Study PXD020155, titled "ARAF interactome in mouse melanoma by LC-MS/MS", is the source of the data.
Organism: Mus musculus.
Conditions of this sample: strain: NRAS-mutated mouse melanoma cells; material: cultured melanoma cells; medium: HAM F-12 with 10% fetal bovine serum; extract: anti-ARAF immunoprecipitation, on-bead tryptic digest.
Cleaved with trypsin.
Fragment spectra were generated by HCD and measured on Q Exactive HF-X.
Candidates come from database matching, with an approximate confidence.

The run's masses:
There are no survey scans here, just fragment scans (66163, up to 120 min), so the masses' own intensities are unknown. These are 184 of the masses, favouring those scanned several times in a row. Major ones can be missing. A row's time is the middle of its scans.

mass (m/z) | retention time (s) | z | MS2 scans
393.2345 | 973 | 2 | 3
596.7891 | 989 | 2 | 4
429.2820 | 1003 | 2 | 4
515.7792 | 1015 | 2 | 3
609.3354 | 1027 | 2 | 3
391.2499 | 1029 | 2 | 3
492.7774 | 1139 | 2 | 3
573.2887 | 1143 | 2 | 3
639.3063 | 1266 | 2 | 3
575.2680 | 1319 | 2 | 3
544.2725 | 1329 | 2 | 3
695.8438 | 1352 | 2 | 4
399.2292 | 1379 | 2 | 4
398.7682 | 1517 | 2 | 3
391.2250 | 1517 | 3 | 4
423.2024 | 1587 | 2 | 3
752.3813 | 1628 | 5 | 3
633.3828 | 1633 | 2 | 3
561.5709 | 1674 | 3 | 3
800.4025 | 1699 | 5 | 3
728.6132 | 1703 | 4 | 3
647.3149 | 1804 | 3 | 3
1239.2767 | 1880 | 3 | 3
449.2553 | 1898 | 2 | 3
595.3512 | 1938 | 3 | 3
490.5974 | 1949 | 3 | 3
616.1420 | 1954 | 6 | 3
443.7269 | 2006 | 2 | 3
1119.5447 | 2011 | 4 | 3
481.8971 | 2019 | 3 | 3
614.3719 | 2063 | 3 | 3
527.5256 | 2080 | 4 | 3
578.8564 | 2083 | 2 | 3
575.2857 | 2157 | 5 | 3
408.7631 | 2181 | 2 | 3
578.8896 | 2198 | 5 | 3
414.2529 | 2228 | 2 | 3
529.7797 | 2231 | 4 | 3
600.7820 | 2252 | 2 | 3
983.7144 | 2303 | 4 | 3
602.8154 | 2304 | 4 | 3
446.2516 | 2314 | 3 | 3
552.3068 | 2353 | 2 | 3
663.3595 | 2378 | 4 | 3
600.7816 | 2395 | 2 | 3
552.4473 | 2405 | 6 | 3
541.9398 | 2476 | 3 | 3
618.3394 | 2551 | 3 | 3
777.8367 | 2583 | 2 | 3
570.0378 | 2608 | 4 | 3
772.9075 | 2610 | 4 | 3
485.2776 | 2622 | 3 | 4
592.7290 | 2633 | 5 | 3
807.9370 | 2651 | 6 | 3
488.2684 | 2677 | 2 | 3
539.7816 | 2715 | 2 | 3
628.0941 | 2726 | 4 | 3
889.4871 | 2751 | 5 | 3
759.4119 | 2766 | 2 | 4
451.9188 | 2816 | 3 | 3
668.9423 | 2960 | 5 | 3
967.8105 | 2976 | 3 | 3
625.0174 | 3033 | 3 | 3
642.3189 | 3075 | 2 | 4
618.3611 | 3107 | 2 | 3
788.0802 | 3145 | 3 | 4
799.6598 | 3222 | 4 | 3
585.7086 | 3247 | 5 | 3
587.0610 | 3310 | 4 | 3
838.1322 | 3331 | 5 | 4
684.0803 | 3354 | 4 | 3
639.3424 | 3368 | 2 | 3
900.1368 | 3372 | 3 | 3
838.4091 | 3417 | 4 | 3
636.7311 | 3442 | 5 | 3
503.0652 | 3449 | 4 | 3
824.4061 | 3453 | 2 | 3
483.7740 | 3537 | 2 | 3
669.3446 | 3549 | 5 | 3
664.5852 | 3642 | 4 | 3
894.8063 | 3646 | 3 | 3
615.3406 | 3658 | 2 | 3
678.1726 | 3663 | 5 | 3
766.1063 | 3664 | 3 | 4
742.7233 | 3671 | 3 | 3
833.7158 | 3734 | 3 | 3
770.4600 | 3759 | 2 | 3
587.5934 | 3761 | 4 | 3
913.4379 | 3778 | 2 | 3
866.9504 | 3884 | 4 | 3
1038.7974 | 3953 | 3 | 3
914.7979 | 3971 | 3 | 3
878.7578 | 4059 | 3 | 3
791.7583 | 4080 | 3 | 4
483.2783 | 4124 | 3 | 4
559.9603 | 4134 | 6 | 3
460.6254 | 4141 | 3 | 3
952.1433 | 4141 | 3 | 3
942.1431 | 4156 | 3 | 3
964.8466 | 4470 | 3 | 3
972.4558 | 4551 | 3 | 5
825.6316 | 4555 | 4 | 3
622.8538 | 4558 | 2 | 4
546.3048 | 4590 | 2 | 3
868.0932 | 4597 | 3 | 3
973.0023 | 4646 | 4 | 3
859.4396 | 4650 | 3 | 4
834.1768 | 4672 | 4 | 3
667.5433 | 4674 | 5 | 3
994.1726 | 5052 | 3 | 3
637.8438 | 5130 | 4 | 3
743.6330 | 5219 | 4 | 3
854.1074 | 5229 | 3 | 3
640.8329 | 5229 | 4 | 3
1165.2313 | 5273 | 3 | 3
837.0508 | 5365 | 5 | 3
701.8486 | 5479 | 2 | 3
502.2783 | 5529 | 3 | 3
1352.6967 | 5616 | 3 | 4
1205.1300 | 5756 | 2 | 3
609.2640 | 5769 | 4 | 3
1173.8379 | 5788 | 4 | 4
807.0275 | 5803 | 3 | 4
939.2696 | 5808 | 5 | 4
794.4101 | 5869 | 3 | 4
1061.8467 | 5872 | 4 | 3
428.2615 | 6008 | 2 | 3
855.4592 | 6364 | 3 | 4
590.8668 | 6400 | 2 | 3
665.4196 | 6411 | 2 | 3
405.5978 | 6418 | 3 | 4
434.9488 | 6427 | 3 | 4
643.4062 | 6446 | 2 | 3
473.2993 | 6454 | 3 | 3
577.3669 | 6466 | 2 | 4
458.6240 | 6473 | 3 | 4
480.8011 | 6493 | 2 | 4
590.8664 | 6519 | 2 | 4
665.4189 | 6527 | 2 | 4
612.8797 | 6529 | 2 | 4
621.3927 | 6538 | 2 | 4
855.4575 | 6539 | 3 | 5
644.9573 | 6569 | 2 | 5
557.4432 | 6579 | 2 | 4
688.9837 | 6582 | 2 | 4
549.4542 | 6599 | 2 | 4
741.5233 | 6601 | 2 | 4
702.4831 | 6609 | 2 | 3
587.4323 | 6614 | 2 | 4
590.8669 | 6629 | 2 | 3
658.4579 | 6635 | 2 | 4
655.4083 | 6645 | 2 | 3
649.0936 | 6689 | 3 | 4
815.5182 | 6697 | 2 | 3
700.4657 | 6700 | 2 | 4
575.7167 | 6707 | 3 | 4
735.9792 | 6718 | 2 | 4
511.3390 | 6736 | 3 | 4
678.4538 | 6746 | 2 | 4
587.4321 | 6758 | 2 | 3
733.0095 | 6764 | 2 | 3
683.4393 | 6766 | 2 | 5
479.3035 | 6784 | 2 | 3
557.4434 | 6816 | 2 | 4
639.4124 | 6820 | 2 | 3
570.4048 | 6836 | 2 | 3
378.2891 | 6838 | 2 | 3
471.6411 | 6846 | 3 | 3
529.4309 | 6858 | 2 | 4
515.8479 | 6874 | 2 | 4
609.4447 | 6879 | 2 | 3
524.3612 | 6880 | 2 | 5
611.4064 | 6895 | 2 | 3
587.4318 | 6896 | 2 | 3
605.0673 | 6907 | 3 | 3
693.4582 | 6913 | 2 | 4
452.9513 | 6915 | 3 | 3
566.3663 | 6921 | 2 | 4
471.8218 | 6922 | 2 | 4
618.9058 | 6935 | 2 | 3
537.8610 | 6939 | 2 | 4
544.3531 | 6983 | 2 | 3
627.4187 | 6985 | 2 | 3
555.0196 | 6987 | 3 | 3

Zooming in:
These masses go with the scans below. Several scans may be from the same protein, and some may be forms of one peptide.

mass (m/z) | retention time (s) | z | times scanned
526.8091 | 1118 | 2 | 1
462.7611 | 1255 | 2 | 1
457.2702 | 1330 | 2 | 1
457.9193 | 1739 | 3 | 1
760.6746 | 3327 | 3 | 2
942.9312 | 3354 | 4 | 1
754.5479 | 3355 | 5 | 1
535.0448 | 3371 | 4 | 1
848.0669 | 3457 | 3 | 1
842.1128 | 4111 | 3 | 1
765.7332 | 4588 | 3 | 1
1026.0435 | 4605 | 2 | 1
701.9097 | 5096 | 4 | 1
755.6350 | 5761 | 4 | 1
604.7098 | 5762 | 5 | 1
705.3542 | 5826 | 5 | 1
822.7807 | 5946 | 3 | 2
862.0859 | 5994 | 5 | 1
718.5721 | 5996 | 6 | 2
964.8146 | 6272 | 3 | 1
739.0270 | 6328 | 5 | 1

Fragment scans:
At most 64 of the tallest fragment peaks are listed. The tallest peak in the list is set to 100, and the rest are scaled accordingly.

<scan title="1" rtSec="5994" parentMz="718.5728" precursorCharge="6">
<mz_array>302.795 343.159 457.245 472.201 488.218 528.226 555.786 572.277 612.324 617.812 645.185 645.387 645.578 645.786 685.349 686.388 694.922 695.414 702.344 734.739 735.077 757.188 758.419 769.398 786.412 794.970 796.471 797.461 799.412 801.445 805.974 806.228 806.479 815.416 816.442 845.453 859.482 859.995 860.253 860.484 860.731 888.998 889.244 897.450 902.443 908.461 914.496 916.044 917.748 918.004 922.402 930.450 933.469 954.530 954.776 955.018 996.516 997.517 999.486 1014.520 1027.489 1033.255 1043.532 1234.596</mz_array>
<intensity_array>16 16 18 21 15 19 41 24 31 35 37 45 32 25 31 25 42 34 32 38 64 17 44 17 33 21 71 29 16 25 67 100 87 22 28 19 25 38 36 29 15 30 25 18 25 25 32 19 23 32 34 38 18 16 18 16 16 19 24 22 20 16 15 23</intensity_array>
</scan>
First choice: QMEVKEGLVPVSEDPVAIKIAELLETVTLIHKPVSLQPR
Reliability: tentative
Source protein: Ubiquitin carboxyl-terminal hydrolase 10 (Usp10, P52479), if the peptide is right
Ion assignments: 796.471 [y7], 694.922 [y12^2], 794.970 [y14^2 +TV], 916.044 [y16^2 +LE], 488.218 [b4], 1014.520 [b9], 897.450 [b8-H2O], 996.516 [b9-H2O], 997.517 [b9-NH3]

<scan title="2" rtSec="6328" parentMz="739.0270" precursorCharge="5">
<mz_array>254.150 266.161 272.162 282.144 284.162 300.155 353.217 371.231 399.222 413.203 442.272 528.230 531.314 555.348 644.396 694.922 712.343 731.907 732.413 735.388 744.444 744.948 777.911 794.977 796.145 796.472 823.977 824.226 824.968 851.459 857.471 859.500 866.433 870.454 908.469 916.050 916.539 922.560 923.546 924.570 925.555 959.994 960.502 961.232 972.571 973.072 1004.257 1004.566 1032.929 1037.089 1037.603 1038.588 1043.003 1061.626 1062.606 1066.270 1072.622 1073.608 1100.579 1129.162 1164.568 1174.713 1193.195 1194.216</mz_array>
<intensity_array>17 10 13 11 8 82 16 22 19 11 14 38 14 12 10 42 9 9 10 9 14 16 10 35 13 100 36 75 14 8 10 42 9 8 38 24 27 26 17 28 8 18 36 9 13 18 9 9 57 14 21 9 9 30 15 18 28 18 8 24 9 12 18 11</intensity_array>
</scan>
First choice: EGLVPVSEDPVAIKIAELLETVTLIHKPVSLQPR
Reliability: confident
Source protein: Ubiquitin carboxyl-terminal hydrolase 10 (Usp10, P52479)
Ion assignments: 796.472 [y7], 924.570 [y8 +K], 1061.626 [y9 +H], 531.314 [y9^2], 1174.713 [y10 +I], 644.396 [y11^2 +L], 694.922 [y12^2 +T], 744.444 [y13^2 +V], 794.977 [y14^2 +T], 859.500 [y15^2 +E], 916.050 [y16^2 +L], 972.571 [y17^2 +L], 1037.089 [y18^2 +E], 1072.622 [y19^2 +A], 1129.162 [y20^2 +I], 1193.195 [y21^2 +K], 922.560 [y25^3], 1032.929 [y28^3 +SED], 300.155 [b3 +EGL], 399.222 [b4 +V], 282.144 [b3-H2O], 272.162 [a3], 371.231 [a4], 266.161 [internal-HK], 284.162 [internal-PVS], 413.203 [internal-PVSE], 528.230 [internal-PVSED], 744.948 [y13^2 13C], 973.072 [y17^2 13C]

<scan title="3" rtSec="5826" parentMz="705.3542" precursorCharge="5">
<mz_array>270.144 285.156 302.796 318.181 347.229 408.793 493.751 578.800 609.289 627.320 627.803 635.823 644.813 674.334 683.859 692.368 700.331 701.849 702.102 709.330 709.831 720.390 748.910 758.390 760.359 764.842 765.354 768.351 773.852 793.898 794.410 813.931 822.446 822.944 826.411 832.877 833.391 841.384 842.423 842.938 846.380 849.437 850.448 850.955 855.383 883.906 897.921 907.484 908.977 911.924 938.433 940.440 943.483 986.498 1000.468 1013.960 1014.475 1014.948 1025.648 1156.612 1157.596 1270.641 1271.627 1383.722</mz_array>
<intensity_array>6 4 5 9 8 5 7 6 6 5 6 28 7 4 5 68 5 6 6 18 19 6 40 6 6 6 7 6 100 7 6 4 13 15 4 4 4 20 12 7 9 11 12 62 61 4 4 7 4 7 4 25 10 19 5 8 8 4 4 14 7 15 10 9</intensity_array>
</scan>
First choice: SSLSEKGRQEDAEEYLGFILNGLHEEMLSLK
Reliability: confident
Source protein: Ubiquitin carboxyl-terminal hydrolase 10 (Usp10, P52479)
Ion assignments: 347.229 [y3 +SLK], 720.390 [y6 +EML], 849.437 [y7 +E], 986.498 [y8 +H], 493.751 [y8^2], 1156.612 [y10 +GL], 578.800 [y10^2], 1270.641 [y11 +N], 635.823 [y11^2], 1383.722 [y12 +L], 692.368 [y12^2], 748.910 [y13^2 +I], 822.446 [y14^2 +F], 850.955 [y15^2 +G], 907.484 [y16^2 +L], 609.289 [b11^2], 644.813 [b12^2 +A], 709.330 [b13^2 +E], 773.852 [b14^2 +E], 855.383 [b15^2 +Y], 911.924 [b16^2 +L], 940.440 [b17^2 +G], 1013.960 [b18^2 +F], 627.320 [y11-NH3^2], 683.859 [y12-NH3^2], 813.931 [y14-NH3^2], 270.144 [b3-H2O], 700.331 [b13-H2O^2], 764.842 [b14-H2O^2], 846.380 [b15-H2O^2], 285.156 [internal-LNG], 318.181 [internal-LGF], 709.831 [b13^2 13C], 822.944 [y14^2 13C]

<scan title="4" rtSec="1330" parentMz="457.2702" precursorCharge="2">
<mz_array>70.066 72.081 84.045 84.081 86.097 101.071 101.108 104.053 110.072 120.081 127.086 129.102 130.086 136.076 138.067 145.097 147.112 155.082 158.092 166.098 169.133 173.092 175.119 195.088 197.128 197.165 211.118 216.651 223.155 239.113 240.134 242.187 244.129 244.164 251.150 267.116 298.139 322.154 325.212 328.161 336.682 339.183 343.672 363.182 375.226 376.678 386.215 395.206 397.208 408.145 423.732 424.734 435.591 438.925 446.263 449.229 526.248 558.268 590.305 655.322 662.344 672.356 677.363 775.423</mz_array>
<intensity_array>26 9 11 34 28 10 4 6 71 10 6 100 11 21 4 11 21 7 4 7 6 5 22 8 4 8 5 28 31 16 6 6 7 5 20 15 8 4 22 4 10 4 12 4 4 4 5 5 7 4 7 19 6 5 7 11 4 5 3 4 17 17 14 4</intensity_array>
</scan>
First choice: KIPEAVEK
Reliability: fairly confident
Source protein: Ubiquitin carboxyl-terminal hydrolase 10 (Usp10, P52479)
Ion assignments: 147.112 [y1 +K], 375.226 [y3 +VE], 446.263 [y4 +A], 672.356 [y6 +PE], 336.682 [y6^2], 242.187 [b2 +KI], 129.102 [y1-H2O], 130.086 [y1-NH3], 655.322 [y6-NH3], 101.108 [a1], 70.066 [immonium P], 72.081 [immonium V], 84.045 [immonium E-H2O], 84.081 [immonium K-NH3], 86.097 [immonium L/I]

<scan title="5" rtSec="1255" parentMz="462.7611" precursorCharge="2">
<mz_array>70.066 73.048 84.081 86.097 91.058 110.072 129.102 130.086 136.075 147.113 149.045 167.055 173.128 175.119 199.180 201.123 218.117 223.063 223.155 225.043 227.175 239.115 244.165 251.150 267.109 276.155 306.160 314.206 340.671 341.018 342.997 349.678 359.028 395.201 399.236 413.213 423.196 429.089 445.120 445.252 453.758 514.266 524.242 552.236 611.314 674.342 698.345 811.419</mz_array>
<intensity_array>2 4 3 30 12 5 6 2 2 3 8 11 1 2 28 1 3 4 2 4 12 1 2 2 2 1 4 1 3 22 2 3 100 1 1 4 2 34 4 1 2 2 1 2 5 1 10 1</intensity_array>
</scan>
First choice: LLSPTHEK
Reliability: confident
Source protein: Ubiquitin carboxyl-terminal hydrolase 10 (Usp10, P52479)
Ion assignments: 147.113 [y1 +K], 276.155 [y2 +E], 413.213 [y3 +H], 514.266 [y4 +T], 611.314 [y5 +P], 306.160 [y5^2], 698.345 [y6 +S], 349.678 [y6^2], 227.175 [b2 +LL], 314.206 [b3 +S], 129.102 [y1-H2O], 130.086 [y1-NH3], 395.201 [y3-H2O], 340.671 [y6-H2O^2], 199.180 [a2], 453.758 [prec-H2O^2], 423.196 [internal-SPTH], 70.066 [immonium P], 84.081 [immonium K-NH3], 86.097 [immonium L/I], 110.072 [immonium H]

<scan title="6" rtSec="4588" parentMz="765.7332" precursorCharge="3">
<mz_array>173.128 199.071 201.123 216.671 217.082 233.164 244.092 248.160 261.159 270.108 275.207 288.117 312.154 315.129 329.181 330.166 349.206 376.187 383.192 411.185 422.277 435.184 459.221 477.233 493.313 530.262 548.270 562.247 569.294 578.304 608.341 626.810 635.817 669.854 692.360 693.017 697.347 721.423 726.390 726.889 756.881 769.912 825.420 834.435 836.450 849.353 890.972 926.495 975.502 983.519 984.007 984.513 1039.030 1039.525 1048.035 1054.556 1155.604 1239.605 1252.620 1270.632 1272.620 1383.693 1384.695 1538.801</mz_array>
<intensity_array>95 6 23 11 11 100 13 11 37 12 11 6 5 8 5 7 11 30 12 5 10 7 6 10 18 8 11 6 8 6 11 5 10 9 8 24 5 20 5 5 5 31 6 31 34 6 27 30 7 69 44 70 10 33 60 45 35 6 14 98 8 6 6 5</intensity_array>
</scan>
First choice: TVQDALESLVARESVQGYTTK
Reliability: confident
Source protein: Ubiquitin carboxyl-terminal hydrolase 10 (Usp10, P52479)
Ion assignments: 248.160 [y2 +TK], 349.206 [y3 +T], 569.294 [y5 +GY], 697.347 [y6 +Q], 669.854 [y12^2], 726.390 [y13^2 +L], 1538.801 [y14 +S], 769.912 [y14^2], 834.435 [y15^2 +E], 890.972 [y16^2 +L], 926.495 [y17^2 +A], 984.007 [y18^2 +D], 1048.035 [y19^2 +Q], 201.123 [b2 +TV], 329.181 [b3 +Q], 825.420 [y15-H2O^2], 975.502 [y18-NH3^2], 1039.030 [y19-H2O^2], 312.154 [b3-NH3], 1039.525 [b10-NH3], 173.128 [a2], 315.129 [internal-QDA], 330.166 [internal-LES], 726.889 [y13^2 13C], 984.513 [y18^2 13C]
Likely interfering peptide: FLDTAFDLDAFKK [z=2] - 261.159 [b2], 275.207 [y2], 376.187 [b3], 422.277 [y3], 477.233 [b4], 493.313 [y4], 548.270 [b5], 608.341 [y5], 721.423 [y6], 836.450 [y7], 983.519 [y8], 1054.556 [y9], 1155.604 [y10], 1270.632 [y11]

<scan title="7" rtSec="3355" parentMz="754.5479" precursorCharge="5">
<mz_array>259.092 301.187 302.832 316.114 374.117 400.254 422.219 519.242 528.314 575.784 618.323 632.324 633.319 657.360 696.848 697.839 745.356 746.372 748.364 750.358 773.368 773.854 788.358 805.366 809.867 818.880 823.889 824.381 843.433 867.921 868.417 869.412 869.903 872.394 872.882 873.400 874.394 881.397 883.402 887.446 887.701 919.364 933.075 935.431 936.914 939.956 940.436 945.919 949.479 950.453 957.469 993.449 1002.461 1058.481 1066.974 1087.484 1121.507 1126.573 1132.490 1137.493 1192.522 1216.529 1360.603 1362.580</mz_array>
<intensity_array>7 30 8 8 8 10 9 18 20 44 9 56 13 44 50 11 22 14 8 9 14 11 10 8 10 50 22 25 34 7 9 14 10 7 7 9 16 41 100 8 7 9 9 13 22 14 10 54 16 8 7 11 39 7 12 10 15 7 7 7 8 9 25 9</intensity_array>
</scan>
First choice: HSVSNGPRSDLIEDEELEDTGKGSEDEWEQVGPK
Reliability: confident
Source protein: Ubiquitin carboxyl-terminal hydrolase 10 (Usp10, P52479)
Ion assignments: 301.187 [y3 +GPK], 400.254 [y4 +V], 528.314 [y5 +Q], 657.360 [y6 +E], 843.433 [y7 +W], 422.219 [y7^2], 1216.529 [y10 +EDE], 1360.603 [y12 +GS], 773.368 [y14^2 +GK], 823.889 [y15^2 +T], 881.397 [y16^2 +D], 945.919 [y17^2 +E], 1002.461 [y18^2 +L], 1066.974 [y19^2 +E], 519.242 [b10^2], 575.784 [b11^2 +L], 632.324 [b12^2 +I], 696.848 [b13^2 +E], 818.880 [b15^2 +DE], 883.402 [b16^2 +E], 939.956 [b17^2 +L], 933.075 [b26^3], 872.394 [y16-H2O^2], 872.882 [y16-NH3^2], 936.914 [y17-H2O^2], 993.449 [y18-H2O^2], 1058.481 [y19-NH3^2], 745.356 [b14-H2O^2], 809.867 [b15-H2O^2], 874.394 [b16-H2O^2], 1132.490 [b21-NH3^2], 259.092 [internal-EE], 374.117 [internal-EDE]

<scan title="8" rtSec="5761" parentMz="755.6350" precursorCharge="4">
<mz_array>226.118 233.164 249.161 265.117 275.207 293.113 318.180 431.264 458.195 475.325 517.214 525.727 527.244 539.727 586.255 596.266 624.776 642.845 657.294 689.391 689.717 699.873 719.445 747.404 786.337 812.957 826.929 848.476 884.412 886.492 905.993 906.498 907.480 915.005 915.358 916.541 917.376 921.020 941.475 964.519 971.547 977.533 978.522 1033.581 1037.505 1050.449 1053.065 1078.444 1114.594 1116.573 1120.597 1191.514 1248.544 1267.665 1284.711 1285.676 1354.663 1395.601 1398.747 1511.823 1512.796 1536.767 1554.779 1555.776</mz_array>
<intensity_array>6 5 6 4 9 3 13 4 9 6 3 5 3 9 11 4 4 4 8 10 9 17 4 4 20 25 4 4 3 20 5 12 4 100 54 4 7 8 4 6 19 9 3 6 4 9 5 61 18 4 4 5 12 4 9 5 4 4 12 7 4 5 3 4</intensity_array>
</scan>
First choice: GRQEDAEEYLGFILNGLHEEMLSLKK
Reliability: confident
Source protein: Ubiquitin carboxyl-terminal hydrolase 10 (Usp10, P52479)
Ion assignments: 275.207 [y2 +KK], 475.325 [y4 +SL], 719.445 [y6 +ML], 848.476 [y7 +E], 977.533 [y8 +E], 1114.594 [y9 +H], 1284.711 [y11 +GL], 642.845 [y11^2], 1398.747 [y12 +N], 699.873 [y12^2], 1511.823 [y13 +L], 812.957 [y14^2 +I], 886.492 [y15^2 +F], 915.005 [y16^2 +G], 971.547 [y17^2 +L], 1053.065 [y18^2 +Y], 586.255 [b5], 657.294 [b6 +A], 786.337 [b7 +E], 458.195 [b8^2 +E], 1078.444 [b9 +Y], 539.727 [b9^2], 1191.514 [b10 +L], 596.266 [b10^2], 1248.544 [b11 +G], 624.776 [b11^2], 1395.601 [b12 +F], 1267.665 [y11-NH3], 747.404 [y13-H2O^2], 905.993 [y16-H2O^2], 906.498 [y16-NH3^2], 1050.449 [a9], 265.117 [internal-EY-CO], 293.113 [internal-EY], 318.180 [internal-LGF], 431.264 [internal-LGFI]

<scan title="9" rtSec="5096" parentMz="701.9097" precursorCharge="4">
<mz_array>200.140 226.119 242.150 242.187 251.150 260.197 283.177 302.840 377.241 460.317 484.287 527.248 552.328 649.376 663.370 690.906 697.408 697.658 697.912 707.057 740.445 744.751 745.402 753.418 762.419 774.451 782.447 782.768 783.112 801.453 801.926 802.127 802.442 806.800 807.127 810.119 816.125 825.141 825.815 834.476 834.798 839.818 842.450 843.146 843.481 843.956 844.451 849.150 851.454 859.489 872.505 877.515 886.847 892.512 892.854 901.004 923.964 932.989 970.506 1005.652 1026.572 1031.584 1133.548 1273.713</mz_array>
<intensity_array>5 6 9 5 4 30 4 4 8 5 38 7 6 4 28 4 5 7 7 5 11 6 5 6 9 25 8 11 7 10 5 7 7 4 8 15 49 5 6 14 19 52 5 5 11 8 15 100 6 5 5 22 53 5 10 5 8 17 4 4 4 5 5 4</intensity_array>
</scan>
First choice: IVRDIRPGAAFEPTYIYRLLTVIK
Reliability: confident
Source protein: Ubiquitin carboxyl-terminal hydrolase 10 (Usp10, P52479)
Ion assignments: 260.197 [y2 +IK], 460.317 [y4 +TV], 1005.652 [y8], 740.445 [y12^2], 1026.572 [y18^2], 774.451 [y20^3 +IR], 484.287 [b4], 377.241 [b6^2 +IR], 663.370 [b12^2], 762.419 [b14^2 +PT], 843.956 [b15^2 +Y], 707.057 [b18^3 +IYR], 744.751 [b19^3 +L], 782.447 [b20^3 +L], 816.125 [b21^3 +T], 849.150 [b22^3 +V], 886.847 [b23^3 +I], 242.187 [y2-H2O], 753.418 [b14-H2O^2], 697.408 [prec-H2O^4], 697.658 [prec-NH3^4], 226.119 [internal-PGA], 697.912 [prec-NH3^4 13C], 844.451 [b15^2 13C]

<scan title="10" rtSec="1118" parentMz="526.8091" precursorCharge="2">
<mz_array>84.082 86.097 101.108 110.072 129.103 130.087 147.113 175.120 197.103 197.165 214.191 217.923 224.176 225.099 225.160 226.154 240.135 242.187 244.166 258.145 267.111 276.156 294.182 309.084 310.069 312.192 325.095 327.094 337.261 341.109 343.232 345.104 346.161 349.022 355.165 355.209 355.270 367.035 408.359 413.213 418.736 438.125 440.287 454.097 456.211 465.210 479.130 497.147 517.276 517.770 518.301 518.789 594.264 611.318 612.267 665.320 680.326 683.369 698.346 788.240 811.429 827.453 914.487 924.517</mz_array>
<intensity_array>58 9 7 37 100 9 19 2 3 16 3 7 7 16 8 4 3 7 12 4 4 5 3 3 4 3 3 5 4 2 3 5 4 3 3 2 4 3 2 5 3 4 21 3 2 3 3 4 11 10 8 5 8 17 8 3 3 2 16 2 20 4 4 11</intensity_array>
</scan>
Relative to scan 5, this peptide measures about 128.10 Da heavier. The peaks in common include scan 5's y1, y2, y3, y5 and y6. Shifted by that mass: scan 5's b2 to 355.270 (b3 here).
First choice: KLLSPTHEK
Reliability: confident
Source protein: Ubiquitin carboxyl-terminal hydrolase 10 (Usp10, P52479)
Ion assignments: 147.113 [y1 +K], 276.156 [y2 +E], 413.213 [y3 +H], 611.318 [y5 +PT], 698.346 [y6 +S], 811.429 [y7 +L], 924.517 [y8 +L], 242.187 [b2 +KL], 355.270 [b3 +L], 129.103 [y1-H2O], 130.087 [y1-NH3], 258.145 [y2-H2O], 680.326 [y6-H2O], 224.176 [b2-H2O], 225.160 [b2-NH3], 337.261 [b3-H2O], 312.192 [b6-NH3^2], 101.108 [a1], 214.191 [a2], 518.301 [prec-NH3^2], 465.210 [internal-PTHE], 84.082 [immonium K-NH3], 86.097 [immonium L/I], 110.072 [immonium H]

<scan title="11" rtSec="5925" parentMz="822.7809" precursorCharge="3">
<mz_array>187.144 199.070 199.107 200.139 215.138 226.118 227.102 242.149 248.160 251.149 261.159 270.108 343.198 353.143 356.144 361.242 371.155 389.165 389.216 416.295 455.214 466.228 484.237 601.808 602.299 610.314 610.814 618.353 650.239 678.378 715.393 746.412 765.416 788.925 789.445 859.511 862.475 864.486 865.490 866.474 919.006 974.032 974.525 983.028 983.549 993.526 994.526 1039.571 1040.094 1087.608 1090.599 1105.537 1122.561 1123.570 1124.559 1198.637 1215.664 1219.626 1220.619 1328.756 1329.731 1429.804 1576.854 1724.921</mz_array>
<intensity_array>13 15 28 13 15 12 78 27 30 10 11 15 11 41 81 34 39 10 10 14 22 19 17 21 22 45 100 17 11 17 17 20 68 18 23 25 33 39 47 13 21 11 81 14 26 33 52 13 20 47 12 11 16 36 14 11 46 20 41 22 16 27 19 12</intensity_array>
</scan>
First choice: ESATLQLFFTLQLDIQSDKIR
Reliability: confident
Source protein: Ubiquitin carboxyl-terminal hydrolase 10 (Usp10, P52479)
Ion assignments: 416.295 [y3 +KIR], 618.353 [y5 +SD], 746.412 [y6 +Q], 859.511 [y7 +I], 974.525 [y8 +D], 1087.608 [y9 +L], 1215.664 [y10 +Q], 1328.756 [y11 +L], 1429.804 [y12 +T], 715.393 [y12^2], 1576.854 [y13 +F], 788.925 [y13^2], 862.475 [y14^2 +F], 919.006 [y15^2 +L], 983.028 [y16^2 +Q], 1039.571 [y17^2 +L], 389.165 [b4], 200.139 [y3-NH3^2], 1198.637 [y10-NH3], 974.032 [y16-H2O^2], 199.070 [b2-H2O], 270.108 [b3-H2O], 371.155 [b4-H2O], 484.237 [b5-H2O], 343.198 [internal-TLQ], 389.216 [internal-QLF]

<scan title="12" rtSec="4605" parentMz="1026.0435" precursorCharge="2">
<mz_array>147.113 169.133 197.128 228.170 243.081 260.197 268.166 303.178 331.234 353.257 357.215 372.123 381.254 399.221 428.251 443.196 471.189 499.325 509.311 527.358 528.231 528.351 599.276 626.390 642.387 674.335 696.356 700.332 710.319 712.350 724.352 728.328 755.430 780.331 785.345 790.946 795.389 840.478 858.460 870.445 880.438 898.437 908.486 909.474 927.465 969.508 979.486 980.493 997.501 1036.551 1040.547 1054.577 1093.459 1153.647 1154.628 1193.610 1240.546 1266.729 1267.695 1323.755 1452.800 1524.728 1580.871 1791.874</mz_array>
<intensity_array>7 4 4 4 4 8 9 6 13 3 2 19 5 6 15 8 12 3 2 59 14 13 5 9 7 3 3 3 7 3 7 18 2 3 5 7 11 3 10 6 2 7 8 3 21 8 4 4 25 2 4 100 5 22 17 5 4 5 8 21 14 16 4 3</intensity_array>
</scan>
First choice: [-17.0265]-QMEVKEGLVPVSEDPVAIK
Reliability: confident
Source protein: Ubiquitin carboxyl-terminal hydrolase 10 (Usp10, P52479)
Ion assignments: 147.113 [y1 +K], 260.197 [y2 +I], 331.234 [y3 +A], 527.358 [y5 +PV], 642.387 [y6 +D], 858.460 [y8 +SE], 1054.577 [y10 +PV], 1153.647 [y11 +V], 1266.729 [y12 +L], 1323.755 [y13 +G], 1452.800 [y14 +E], 1580.871 [y15 +K], 790.946 [y15^2], 840.478 [y16^2 +V], 243.081 [b2 +[-17.0265]-QM], 372.123 [b3 +E], 471.189 [b4 +V], 599.276 [b5 +K], 728.328 [b6 +E], 785.345 [b7 +G], 898.437 [b8 +L], 997.501 [b9 +V], 1193.610 [b11 +PV], 1524.728 [b14 +SED], 1791.874 [b17 +PVA], 1036.551 [y10-H2O], 710.319 [b6-H2O], 880.438 [b8-H2O], 979.486 [b9-H2O], 980.493 [b9-NH3], 696.356 [b13-H2O^2], 443.196 [a4], 700.332 [a6], 969.508 [a9], 169.133 [internal-VP-CO], 197.128 [internal-VP], 228.170 [internal-VK], 268.166 [internal-PVA], 357.215 [internal-EVK], 399.221 [internal-EGLV], 428.251 [internal-KEGL], 528.231 [internal-PVSED]

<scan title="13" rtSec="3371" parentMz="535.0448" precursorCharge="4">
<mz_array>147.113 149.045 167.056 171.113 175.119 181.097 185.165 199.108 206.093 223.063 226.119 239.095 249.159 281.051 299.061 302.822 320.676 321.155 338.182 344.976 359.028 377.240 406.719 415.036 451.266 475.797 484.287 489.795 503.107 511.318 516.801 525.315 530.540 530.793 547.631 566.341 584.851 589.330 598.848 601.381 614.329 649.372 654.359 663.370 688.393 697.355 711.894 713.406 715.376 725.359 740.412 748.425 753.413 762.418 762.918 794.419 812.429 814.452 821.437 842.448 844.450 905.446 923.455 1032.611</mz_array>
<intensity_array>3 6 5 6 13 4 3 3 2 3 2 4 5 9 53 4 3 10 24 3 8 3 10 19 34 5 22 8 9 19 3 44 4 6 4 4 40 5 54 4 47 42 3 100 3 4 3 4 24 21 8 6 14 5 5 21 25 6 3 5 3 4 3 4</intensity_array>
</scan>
Compared with scan 9, the neutral mass is about 667.46 Da lighter. Recurring here: scan 9's b4, b6^2, b12^2 and b14^2. Shifted by that mass, divided by the ion's charge: scan 9's y12^2 to 406.719 (y6^2 here).
First choice: IVRDIRPGAAFEPTYIYR
Reliability: confident
Source protein: Ubiquitin carboxyl-terminal hydrolase 10 (Usp10, P52479)
Ion assignments: 175.119 [y1 +R], 338.182 [y2 +Y], 451.266 [y3 +I], 614.329 [y4 +Y], 715.376 [y5 +T], 812.429 [y6 +P], 406.719 [y6^2], 484.287 [b4], 377.240 [b6^2 +IR], 489.795 [b9^2 +PGA], 525.315 [b10^2 +A], 598.848 [b11^2 +F], 663.370 [b12^2 +E], 711.894 [b13^2 +P], 762.418 [b14^2 +T], 321.155 [y2-NH3], 794.419 [y6-H2O], 923.455 [y7-H2O], 516.801 [b10-NH3^2], 654.359 [b12-H2O^2], 753.413 [b14-H2O^2], 185.165 [a2], 530.540 [prec-H2O^4], 171.113 [internal-PT-CO], 181.097 [internal-PT-H2O], 199.108 [internal-PT], 226.119 [internal-PGA], 530.793 [prec-H2O^4 13C], 762.918 [b14^2 13C]

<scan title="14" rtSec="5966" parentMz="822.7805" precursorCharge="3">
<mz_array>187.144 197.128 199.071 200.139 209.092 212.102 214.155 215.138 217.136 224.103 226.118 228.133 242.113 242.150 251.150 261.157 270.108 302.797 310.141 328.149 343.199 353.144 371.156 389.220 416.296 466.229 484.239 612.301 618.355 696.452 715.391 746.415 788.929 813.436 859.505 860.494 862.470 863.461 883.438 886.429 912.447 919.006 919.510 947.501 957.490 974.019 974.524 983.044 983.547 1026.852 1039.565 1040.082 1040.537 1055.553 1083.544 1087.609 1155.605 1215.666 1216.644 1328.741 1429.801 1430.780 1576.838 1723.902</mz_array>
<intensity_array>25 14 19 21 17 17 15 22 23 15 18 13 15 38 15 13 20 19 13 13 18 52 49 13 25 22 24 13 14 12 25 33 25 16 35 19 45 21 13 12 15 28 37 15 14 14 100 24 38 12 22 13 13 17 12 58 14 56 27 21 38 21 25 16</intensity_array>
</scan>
Same precursor as scan 11. Recurring here: scan 11's y11, y12, y12^2, y13^2, y14^2, y15^2, y16^2 and y17^2.
First choice: ESATLQLFFTLQLDIQSDKIR
Reliability: confident
Source protein: Ubiquitin carboxyl-terminal hydrolase 10 (Usp10, P52479)
Ion assignments: 416.296 [y3 +KIR], 618.355 [y5 +SD], 746.415 [y6 +Q], 859.505 [y7 +I], 974.524 [y8 +D], 1087.609 [y9 +L], 1215.666 [y10 +Q], 1328.741 [y11 +L], 1429.801 [y12 +T], 715.391 [y12^2], 788.929 [y13^2 +F], 862.470 [y14^2 +F], 919.006 [y15^2 +L], 983.044 [y16^2 +Q], 1039.565 [y17^2 +L], 200.139 [y3-NH3^2], 957.490 [y8-NH3], 974.019 [y16-H2O^2], 199.071 [b2-H2O], 270.108 [b3-H2O], 371.156 [b4-H2O], 484.239 [b5-H2O], 612.301 [b6-H2O], 187.144 [internal-TL-CO], 197.128 [internal-TL-H2O], 214.155 [internal-LQ-CO], 215.138 [internal-TL], 242.150 [internal-LQ], 261.157 [internal-LF], 343.199 [internal-TLQ], 389.220 [internal-QLF], 919.510 [y15^2 13C], 983.547 [y16^2 13C]

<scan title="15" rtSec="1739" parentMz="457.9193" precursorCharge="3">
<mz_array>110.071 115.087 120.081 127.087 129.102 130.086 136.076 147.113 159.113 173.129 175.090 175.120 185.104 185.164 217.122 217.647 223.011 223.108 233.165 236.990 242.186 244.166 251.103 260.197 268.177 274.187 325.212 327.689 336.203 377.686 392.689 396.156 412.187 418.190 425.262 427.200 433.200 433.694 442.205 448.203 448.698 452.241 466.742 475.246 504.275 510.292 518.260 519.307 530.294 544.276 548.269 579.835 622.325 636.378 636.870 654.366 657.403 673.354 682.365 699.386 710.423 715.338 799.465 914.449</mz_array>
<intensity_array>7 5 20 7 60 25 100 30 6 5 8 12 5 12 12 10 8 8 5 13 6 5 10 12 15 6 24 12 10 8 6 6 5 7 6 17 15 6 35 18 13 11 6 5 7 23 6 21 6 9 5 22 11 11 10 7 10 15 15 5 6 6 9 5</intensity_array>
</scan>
First choice: KRPPGYYSYLK
Reliability: confident
Source protein: Ubiquitin carboxyl-terminal hydrolase 10 (Usp10, P52479)
Ion assignments: 147.113 [y1 +K], 260.197 [y2 +L], 510.292 [y4 +SY], 673.354 [y5 +Y], 544.276 [y9^2], 622.325 [y10^2 +R], 699.386 [b6], 475.246 [b8^2 +YS], 129.102 [y1-H2O], 130.086 [y1-NH3], 242.186 [y2-H2O], 268.177 [b2-NH3], 519.307 [b5-NH3], 682.365 [b6-NH3], 548.269 [b9-NH3^2], 452.241 [prec-NH3^3], 136.076 [immonium Y]

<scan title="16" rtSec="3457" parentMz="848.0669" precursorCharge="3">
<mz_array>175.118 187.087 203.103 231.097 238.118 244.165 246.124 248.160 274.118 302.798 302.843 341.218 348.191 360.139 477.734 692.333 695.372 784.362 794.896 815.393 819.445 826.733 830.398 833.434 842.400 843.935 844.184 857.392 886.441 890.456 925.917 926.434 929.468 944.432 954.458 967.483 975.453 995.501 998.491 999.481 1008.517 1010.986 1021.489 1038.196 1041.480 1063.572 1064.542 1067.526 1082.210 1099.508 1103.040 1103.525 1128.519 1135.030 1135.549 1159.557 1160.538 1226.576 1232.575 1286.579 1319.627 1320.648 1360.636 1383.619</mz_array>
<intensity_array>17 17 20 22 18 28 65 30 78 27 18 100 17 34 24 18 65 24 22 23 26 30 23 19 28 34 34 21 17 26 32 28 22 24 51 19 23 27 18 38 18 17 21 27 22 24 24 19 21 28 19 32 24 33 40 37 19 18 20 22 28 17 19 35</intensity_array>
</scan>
First choice: SWASLFHDSKPSASSPM[+15.9949]AYVETK
Reliability: confident
Source protein: Ubiquitin carboxyl-terminal hydrolase 10 (Usp10, P52479)
Ion assignments: 248.160 [y2 +TK], 857.392 [y7], 954.458 [y8 +P], 477.734 [y8^2], 1041.480 [y9 +S], 1128.519 [y10 +S], 1286.579 [y12 +SA], 1383.619 [y13 +P], 925.917 [y17^2], 999.481 [y18^2 +F], 1099.508 [y20^2 +SL], 1135.030 [y21^2 +A], 274.118 [b2 +SW], 692.333 [b6], 944.432 [b8 +HD], 1159.557 [b10 +SK], 890.456 [y8-CH4SO], 1135.549 [y11-CH4SO], 1103.040 [y21-CH4SO^2], 926.434 [b8-H2O], 246.124 [a2], 826.733 [prec-CH4SO^3], 842.400 [prec-NH3^3], 348.191 [internal-SLF]

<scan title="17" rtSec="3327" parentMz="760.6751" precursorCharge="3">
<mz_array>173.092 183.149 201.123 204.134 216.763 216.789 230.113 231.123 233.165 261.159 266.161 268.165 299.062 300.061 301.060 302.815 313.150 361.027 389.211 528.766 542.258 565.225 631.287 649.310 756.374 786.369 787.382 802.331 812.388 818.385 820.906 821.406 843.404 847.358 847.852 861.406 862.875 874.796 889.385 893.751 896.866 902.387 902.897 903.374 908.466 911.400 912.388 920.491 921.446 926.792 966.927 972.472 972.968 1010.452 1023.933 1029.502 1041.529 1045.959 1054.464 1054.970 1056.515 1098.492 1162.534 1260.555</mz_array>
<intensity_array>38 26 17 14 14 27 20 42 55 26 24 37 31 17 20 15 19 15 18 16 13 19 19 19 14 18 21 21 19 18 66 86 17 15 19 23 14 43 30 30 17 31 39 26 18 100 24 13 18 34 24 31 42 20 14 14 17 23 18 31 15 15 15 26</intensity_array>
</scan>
First choice: TAGTQPYVGTDTTENFAVANGK plus a calcium ion in place of two protons (+37.947 Da), site not determined
Reliability: tentative
Source protein: Ubiquitin carboxyl-terminal hydrolase 10 (Usp10, P52479), if the peptide is right
Ion assignments: 204.134 [y2 +GK], 389.211 [y4 +AN], 862.875 [y16^2], 911.400 [y17^2 +P], 1054.464 [y20^2 +GTQ], 173.092 [b2 +TA], 230.113 [b3 +G], 902.387 [y17-H2O^2], 1045.959 [y20-NH3^2], 313.150 [b4-H2O], 902.897 [y17-H2O^2 13C], 1054.970 [y20^2 13C]

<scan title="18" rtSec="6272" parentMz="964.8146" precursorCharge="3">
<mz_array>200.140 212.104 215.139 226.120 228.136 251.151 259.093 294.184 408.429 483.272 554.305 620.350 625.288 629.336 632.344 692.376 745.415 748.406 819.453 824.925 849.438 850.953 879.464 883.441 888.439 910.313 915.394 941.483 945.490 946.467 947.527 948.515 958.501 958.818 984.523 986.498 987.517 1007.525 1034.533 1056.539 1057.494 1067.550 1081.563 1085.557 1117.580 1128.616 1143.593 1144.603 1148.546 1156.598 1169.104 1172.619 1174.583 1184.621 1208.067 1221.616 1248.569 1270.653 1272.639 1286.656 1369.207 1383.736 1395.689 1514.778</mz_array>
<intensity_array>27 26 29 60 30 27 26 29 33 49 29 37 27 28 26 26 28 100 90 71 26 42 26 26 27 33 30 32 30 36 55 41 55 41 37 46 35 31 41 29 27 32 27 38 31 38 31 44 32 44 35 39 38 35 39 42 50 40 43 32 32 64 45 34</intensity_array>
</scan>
First choice: GRQEDAEEYLGFILNGLHEEMLSLK picked at isotope +1
Reliability: fairly confident
Source protein: Ubiquitin carboxyl-terminal hydrolase 10 (Usp10, P52479)
Ion assignments: 849.438 [y7], 986.498 [y8 +H], 1156.598 [y10 +GL], 1270.653 [y11 +N], 1383.736 [y12 +L], 692.376 [y12^2], 850.953 [y15^2 +GFI], 915.394 [b8], 1248.569 [b11 +YLG], 1081.563 [y9-H2O], 1144.603 [y20-H2O^2], 1208.067 [b21-NH3^2], 958.818 [prec-NH3^3]

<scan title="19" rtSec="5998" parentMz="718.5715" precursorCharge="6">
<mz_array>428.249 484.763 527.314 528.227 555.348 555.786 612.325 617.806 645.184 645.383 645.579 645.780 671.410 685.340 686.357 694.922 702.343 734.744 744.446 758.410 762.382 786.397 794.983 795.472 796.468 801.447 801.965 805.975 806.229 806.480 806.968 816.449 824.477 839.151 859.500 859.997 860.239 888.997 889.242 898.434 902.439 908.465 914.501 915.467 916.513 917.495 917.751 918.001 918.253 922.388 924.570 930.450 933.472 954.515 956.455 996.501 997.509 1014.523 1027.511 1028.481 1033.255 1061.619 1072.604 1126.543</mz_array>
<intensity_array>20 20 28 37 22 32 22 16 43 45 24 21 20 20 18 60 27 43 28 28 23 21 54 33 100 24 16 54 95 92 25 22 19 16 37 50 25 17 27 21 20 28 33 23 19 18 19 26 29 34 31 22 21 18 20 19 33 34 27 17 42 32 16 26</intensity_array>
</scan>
Relative to scan 2, this peptide measures about 615.29 Da heavier. Recurring here: scan 2's y7, y8, y9, y12^2, y13^2, y14^2 and y15^2. Moved by the same mass: scan 2's b4 to 1014.523 (b9 here).
First choice: QMEVKEGLVPVSEDPVAIKIAELLETVTLIHKPVSLQPR
Reliability: tentative
Source protein: Ubiquitin carboxyl-terminal hydrolase 10 (Usp10, P52479), if the peptide is right
Ion assignments: 796.468 [y7], 924.570 [y8 +K], 1061.619 [y9 +H], 694.922 [y12^2 +TLI], 744.446 [y13^2 +V], 794.983 [y14^2 +T], 859.500 [y15^2 +E], 915.467 [b8], 1014.523 [b9 +V], 898.434 [b8-NH3], 996.501 [b9-H2O], 997.509 [b9-NH3], 762.382 [b14-H2O^2], 428.249 [internal-KEGL], 528.227 [internal-PVSED], 859.997 [y15^2 13C]

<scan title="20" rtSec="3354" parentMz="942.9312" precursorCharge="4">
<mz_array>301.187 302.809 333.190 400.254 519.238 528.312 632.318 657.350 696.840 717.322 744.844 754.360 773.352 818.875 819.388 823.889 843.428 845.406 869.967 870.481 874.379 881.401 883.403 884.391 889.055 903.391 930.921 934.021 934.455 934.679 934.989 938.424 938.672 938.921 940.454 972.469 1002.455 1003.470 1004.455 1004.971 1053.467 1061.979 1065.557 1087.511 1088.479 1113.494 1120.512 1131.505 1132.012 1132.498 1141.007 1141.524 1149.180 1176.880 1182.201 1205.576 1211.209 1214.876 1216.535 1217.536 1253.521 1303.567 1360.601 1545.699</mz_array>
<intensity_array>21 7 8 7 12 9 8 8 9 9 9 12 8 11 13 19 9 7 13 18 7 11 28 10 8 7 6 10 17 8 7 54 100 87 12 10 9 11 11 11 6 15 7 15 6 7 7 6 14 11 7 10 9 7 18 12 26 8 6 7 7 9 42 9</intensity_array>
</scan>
Same neutral mass as scan 7, in a different charge state and at about the same time. Recurring here: that scan's y6, y7, y10, y12, y14^2, y15^2, y16^2 and y18^2.
First choice: HSVSNGPRSDLIEDEELEDTGKGSEDEWEQVGPK
Reliability: confident
Source protein: Ubiquitin carboxyl-terminal hydrolase 10 (Usp10, P52479)
Ion assignments: 301.187 [y3 +GPK], 400.254 [y4 +V], 528.312 [y5 +Q], 657.350 [y6 +E], 843.428 [y7 +W], 972.469 [y8 +E], 1087.511 [y9 +D], 1216.535 [y10 +E], 1303.567 [y11 +S], 1360.601 [y12 +G], 744.844 [y13^2 +K], 1545.699 [y14 +G], 773.352 [y14^2], 823.889 [y15^2 +T], 881.401 [y16^2 +D], 1002.455 [y18^2 +LE], 1131.505 [y20^2 +EE], 1253.521 [y22^2 +ED], 1149.180 [y31^3], 1182.201 [y32^3 +V], 1211.209 [y33^3 +S], 519.238 [b10^2], 632.318 [b12^2 +LI], 696.840 [b13^2 +E], 754.360 [b14^2 +D], 818.875 [b15^2 +E], 883.403 [b16^2 +E], 1004.455 [b18^2 +LE], 1061.979 [b19^2 +D], 1141.007 [b21^2 +TG], 874.379 [b16-H2O^2], 930.921 [b17-H2O^2], 1053.467 [b19-NH3^2], 1132.012 [b21-H2O^2], 1132.498 [b21-NH3^2], 938.424 [prec-H2O^4], 938.672 [prec-NH3^4], 938.921 [prec-NH3^4 13C], 1217.536 [y10 13C]

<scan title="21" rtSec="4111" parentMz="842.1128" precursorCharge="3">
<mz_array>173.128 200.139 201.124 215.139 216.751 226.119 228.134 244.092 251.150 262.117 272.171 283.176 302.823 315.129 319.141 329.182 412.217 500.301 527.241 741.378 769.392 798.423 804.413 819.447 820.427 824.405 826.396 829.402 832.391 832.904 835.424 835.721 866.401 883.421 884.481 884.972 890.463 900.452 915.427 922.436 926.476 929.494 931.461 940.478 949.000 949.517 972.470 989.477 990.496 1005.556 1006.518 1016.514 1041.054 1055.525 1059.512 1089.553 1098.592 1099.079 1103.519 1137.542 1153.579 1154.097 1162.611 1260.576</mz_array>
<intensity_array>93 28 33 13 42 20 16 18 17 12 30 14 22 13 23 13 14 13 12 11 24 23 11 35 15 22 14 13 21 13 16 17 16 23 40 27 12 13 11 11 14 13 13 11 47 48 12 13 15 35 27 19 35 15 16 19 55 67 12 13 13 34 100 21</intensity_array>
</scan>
Relative to scan 6, the neutral mass is about 229.14 Da heavier. Shared peaks include that scan's b2 and b3. Moved by the same mass, divided by the ion's charge: that scan's y5 to 798.423 (y7 here), y6 to 926.476 (y8 here), y14^2 to 884.481 (y16^2 here), y15^2 to 949.000 (y17^2 here), y16^2 to 1005.556 (y18^2 here).
First choice: TVQDALESLVARESVQGYTTKTK
Reliability: fairly confident
Source protein: Ubiquitin carboxyl-terminal hydrolase 10 (Usp10, P52479)
Ion assignments: 798.423 [y7], 926.476 [y8 +Q], 884.481 [y16^2], 949.000 [y17^2 +E], 1005.556 [y18^2 +L], 1041.054 [y19^2 +A], 1098.592 [y20^2 +D], 1162.611 [y21^2 +Q], 201.124 [b2 +TV], 329.182 [b3 +Q], 1089.553 [y20-H2O^2], 1154.097 [y21-NH3^2], 826.396 [b8-H2O], 940.478 [b9-NH3], 741.378 [b14-H2O^2], 173.128 [a2], 315.129 [internal-QDA]

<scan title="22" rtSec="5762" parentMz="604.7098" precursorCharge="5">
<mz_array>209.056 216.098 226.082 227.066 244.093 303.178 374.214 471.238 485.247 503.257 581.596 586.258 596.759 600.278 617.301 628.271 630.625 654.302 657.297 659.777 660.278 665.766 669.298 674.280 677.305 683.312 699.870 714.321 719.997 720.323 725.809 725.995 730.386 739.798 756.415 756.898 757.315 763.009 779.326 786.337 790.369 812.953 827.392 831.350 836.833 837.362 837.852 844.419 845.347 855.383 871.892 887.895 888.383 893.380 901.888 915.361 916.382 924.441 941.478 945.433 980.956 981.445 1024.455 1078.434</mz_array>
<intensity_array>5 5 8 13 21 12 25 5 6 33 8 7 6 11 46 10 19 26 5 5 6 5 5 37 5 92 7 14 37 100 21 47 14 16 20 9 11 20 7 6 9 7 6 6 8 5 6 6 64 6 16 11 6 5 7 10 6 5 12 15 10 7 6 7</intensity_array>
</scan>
Same neutral mass as scan 8, at another charge and at about the same time. Recurring here: scan 8's b5, b6, b7, b9, y12^2 and y14^2.
First choice: GRQEDAEEYLGFILNGLHEEMLSLKK
Reliability: fairly confident
Source protein: Ubiquitin carboxyl-terminal hydrolase 10 (Usp10, P52479)
Ion assignments: 699.870 [y12^2], 756.415 [y13^2 +L], 812.953 [y14^2 +I], 471.238 [b4], 586.258 [b5 +D], 657.297 [b6 +A], 786.337 [b7 +E], 1078.434 [b9 +EY]

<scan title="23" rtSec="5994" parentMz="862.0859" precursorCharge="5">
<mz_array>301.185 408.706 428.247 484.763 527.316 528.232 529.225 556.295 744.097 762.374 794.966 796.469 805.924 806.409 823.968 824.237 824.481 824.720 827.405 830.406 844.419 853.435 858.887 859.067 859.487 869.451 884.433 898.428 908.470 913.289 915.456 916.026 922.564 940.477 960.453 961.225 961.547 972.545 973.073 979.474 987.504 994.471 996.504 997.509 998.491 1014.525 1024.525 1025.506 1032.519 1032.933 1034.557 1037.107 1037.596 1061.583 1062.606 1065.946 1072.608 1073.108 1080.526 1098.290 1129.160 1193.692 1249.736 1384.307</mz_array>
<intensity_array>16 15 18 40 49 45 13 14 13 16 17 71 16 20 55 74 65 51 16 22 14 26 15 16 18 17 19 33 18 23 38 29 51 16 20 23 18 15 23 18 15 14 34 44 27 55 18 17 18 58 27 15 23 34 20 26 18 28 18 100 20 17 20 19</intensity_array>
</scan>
Against scan 2, the neutral mass is about 615.29 Da heavier. Shared peaks include that scan's y7, y14^2, y15^2, y18^2, y19^2, y20^2, y25^3 and y28^3. Shifted by that mass: scan 2's b3 to 915.456 (b8 here), b4 to 1014.525 (b9 here).
First choice: QMEVKEGLVPVSEDPVAIKIAELLETVTLIHKPVSLQPR
Reliability: fairly confident
Source protein: Ubiquitin carboxyl-terminal hydrolase 10 (Usp10, P52479)
Ion assignments: 796.469 [y7], 794.966 [y14^2], 859.487 [y15^2 +E], 916.026 [y16^2 +L], 1037.107 [y18^2 +EL], 1072.608 [y19^2 +A], 1129.160 [y20^2 +I], 1249.736 [y22^2 +IK], 922.564 [y25^3 +PVA], 1032.933 [y28^3 +SED], 1065.946 [y29^3 +V], 1098.290 [y30^3 +P], 915.456 [b8], 1014.525 [b9 +V], 556.295 [b10^2 +P], 869.451 [b16^2], 898.428 [b8-NH3], 996.504 [b9-H2O], 997.509 [b9-NH3], 762.374 [b14-H2O^2], 428.247 [internal-KEGL], 1073.108 [y19^2 13C]

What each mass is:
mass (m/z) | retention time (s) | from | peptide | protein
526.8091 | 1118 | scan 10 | KLLSPTHEK | Usp10
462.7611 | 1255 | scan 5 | LLSPTHEK | Usp10
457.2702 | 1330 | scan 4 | KIPEAVEK | Usp10
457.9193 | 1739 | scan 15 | KRPPGYYSYLK | Usp10
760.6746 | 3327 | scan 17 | TAGTQPYVGTDTTENFAVANGK and a calcium ion in place of two protons (+37.947 Da), position not fixed by the fragments (only a guess) | Usp10, if the peptide is right
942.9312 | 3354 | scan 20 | HSVSNGPRSDLIEDEELEDTGKGSEDEWEQVGPK | Usp10
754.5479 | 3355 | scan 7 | HSVSNGPRSDLIEDEELEDTGKGSEDEWEQVGPK | Usp10
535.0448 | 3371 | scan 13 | IVRDIRPGAAFEPTYIYR | Usp10
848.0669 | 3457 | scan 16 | SWASLFHDSKPSASSPM[+15.9949]AYVETK | Usp10
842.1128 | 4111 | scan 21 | TVQDALESLVARESVQGYTTKTK | Usp10
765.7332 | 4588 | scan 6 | TVQDALESLVARESVQGYTTK | Usp10
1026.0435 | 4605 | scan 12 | [-17.0265]-QMEVKEGLVPVSEDPVAIK | Usp10
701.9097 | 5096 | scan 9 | IVRDIRPGAAFEPTYIYRLLTVIK | Usp10
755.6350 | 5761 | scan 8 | GRQEDAEEYLGFILNGLHEEMLSLKK | Usp10
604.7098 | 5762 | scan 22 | GRQEDAEEYLGFILNGLHEEMLSLKK | Usp10
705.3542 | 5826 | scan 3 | SSLSEKGRQEDAEEYLGFILNGLHEEMLSLK | Usp10
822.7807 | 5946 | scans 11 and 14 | ESATLQLFFTLQLDIQSDKIR | Usp10
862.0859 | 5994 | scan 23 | QMEVKEGLVPVSEDPVAIKIAELLETVTLIHKPVSLQPR | Usp10
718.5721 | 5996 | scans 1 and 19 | QMEVKEGLVPVSEDPVAIKIAELLETVTLIHKPVSLQPR (uncertain) | Usp10, if the peptide is right
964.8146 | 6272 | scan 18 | GRQEDAEEYLGFILNGLHEEMLSLK picked at isotope +1 | Usp10
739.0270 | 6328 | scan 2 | EGLVPVSEDPVAIKIAELLETVTLIHKPVSLQPR | Usp10

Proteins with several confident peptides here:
- Scans 2, 3, 4, 5, 6, 7, 8, 9, 10, 11, 12, 13, 14, 15, 16, 18, 20, 21, 22 and 23: 17 peptides of Ubiquitin carboxyl-terminal hydrolase 10 (Usp10, P52479). These scans cover residues 98-105, 152-162, 335-357, 371-409, 483-580 and 615-658 of its 792 residues. Scans 1, 17 and 19 may belong here too.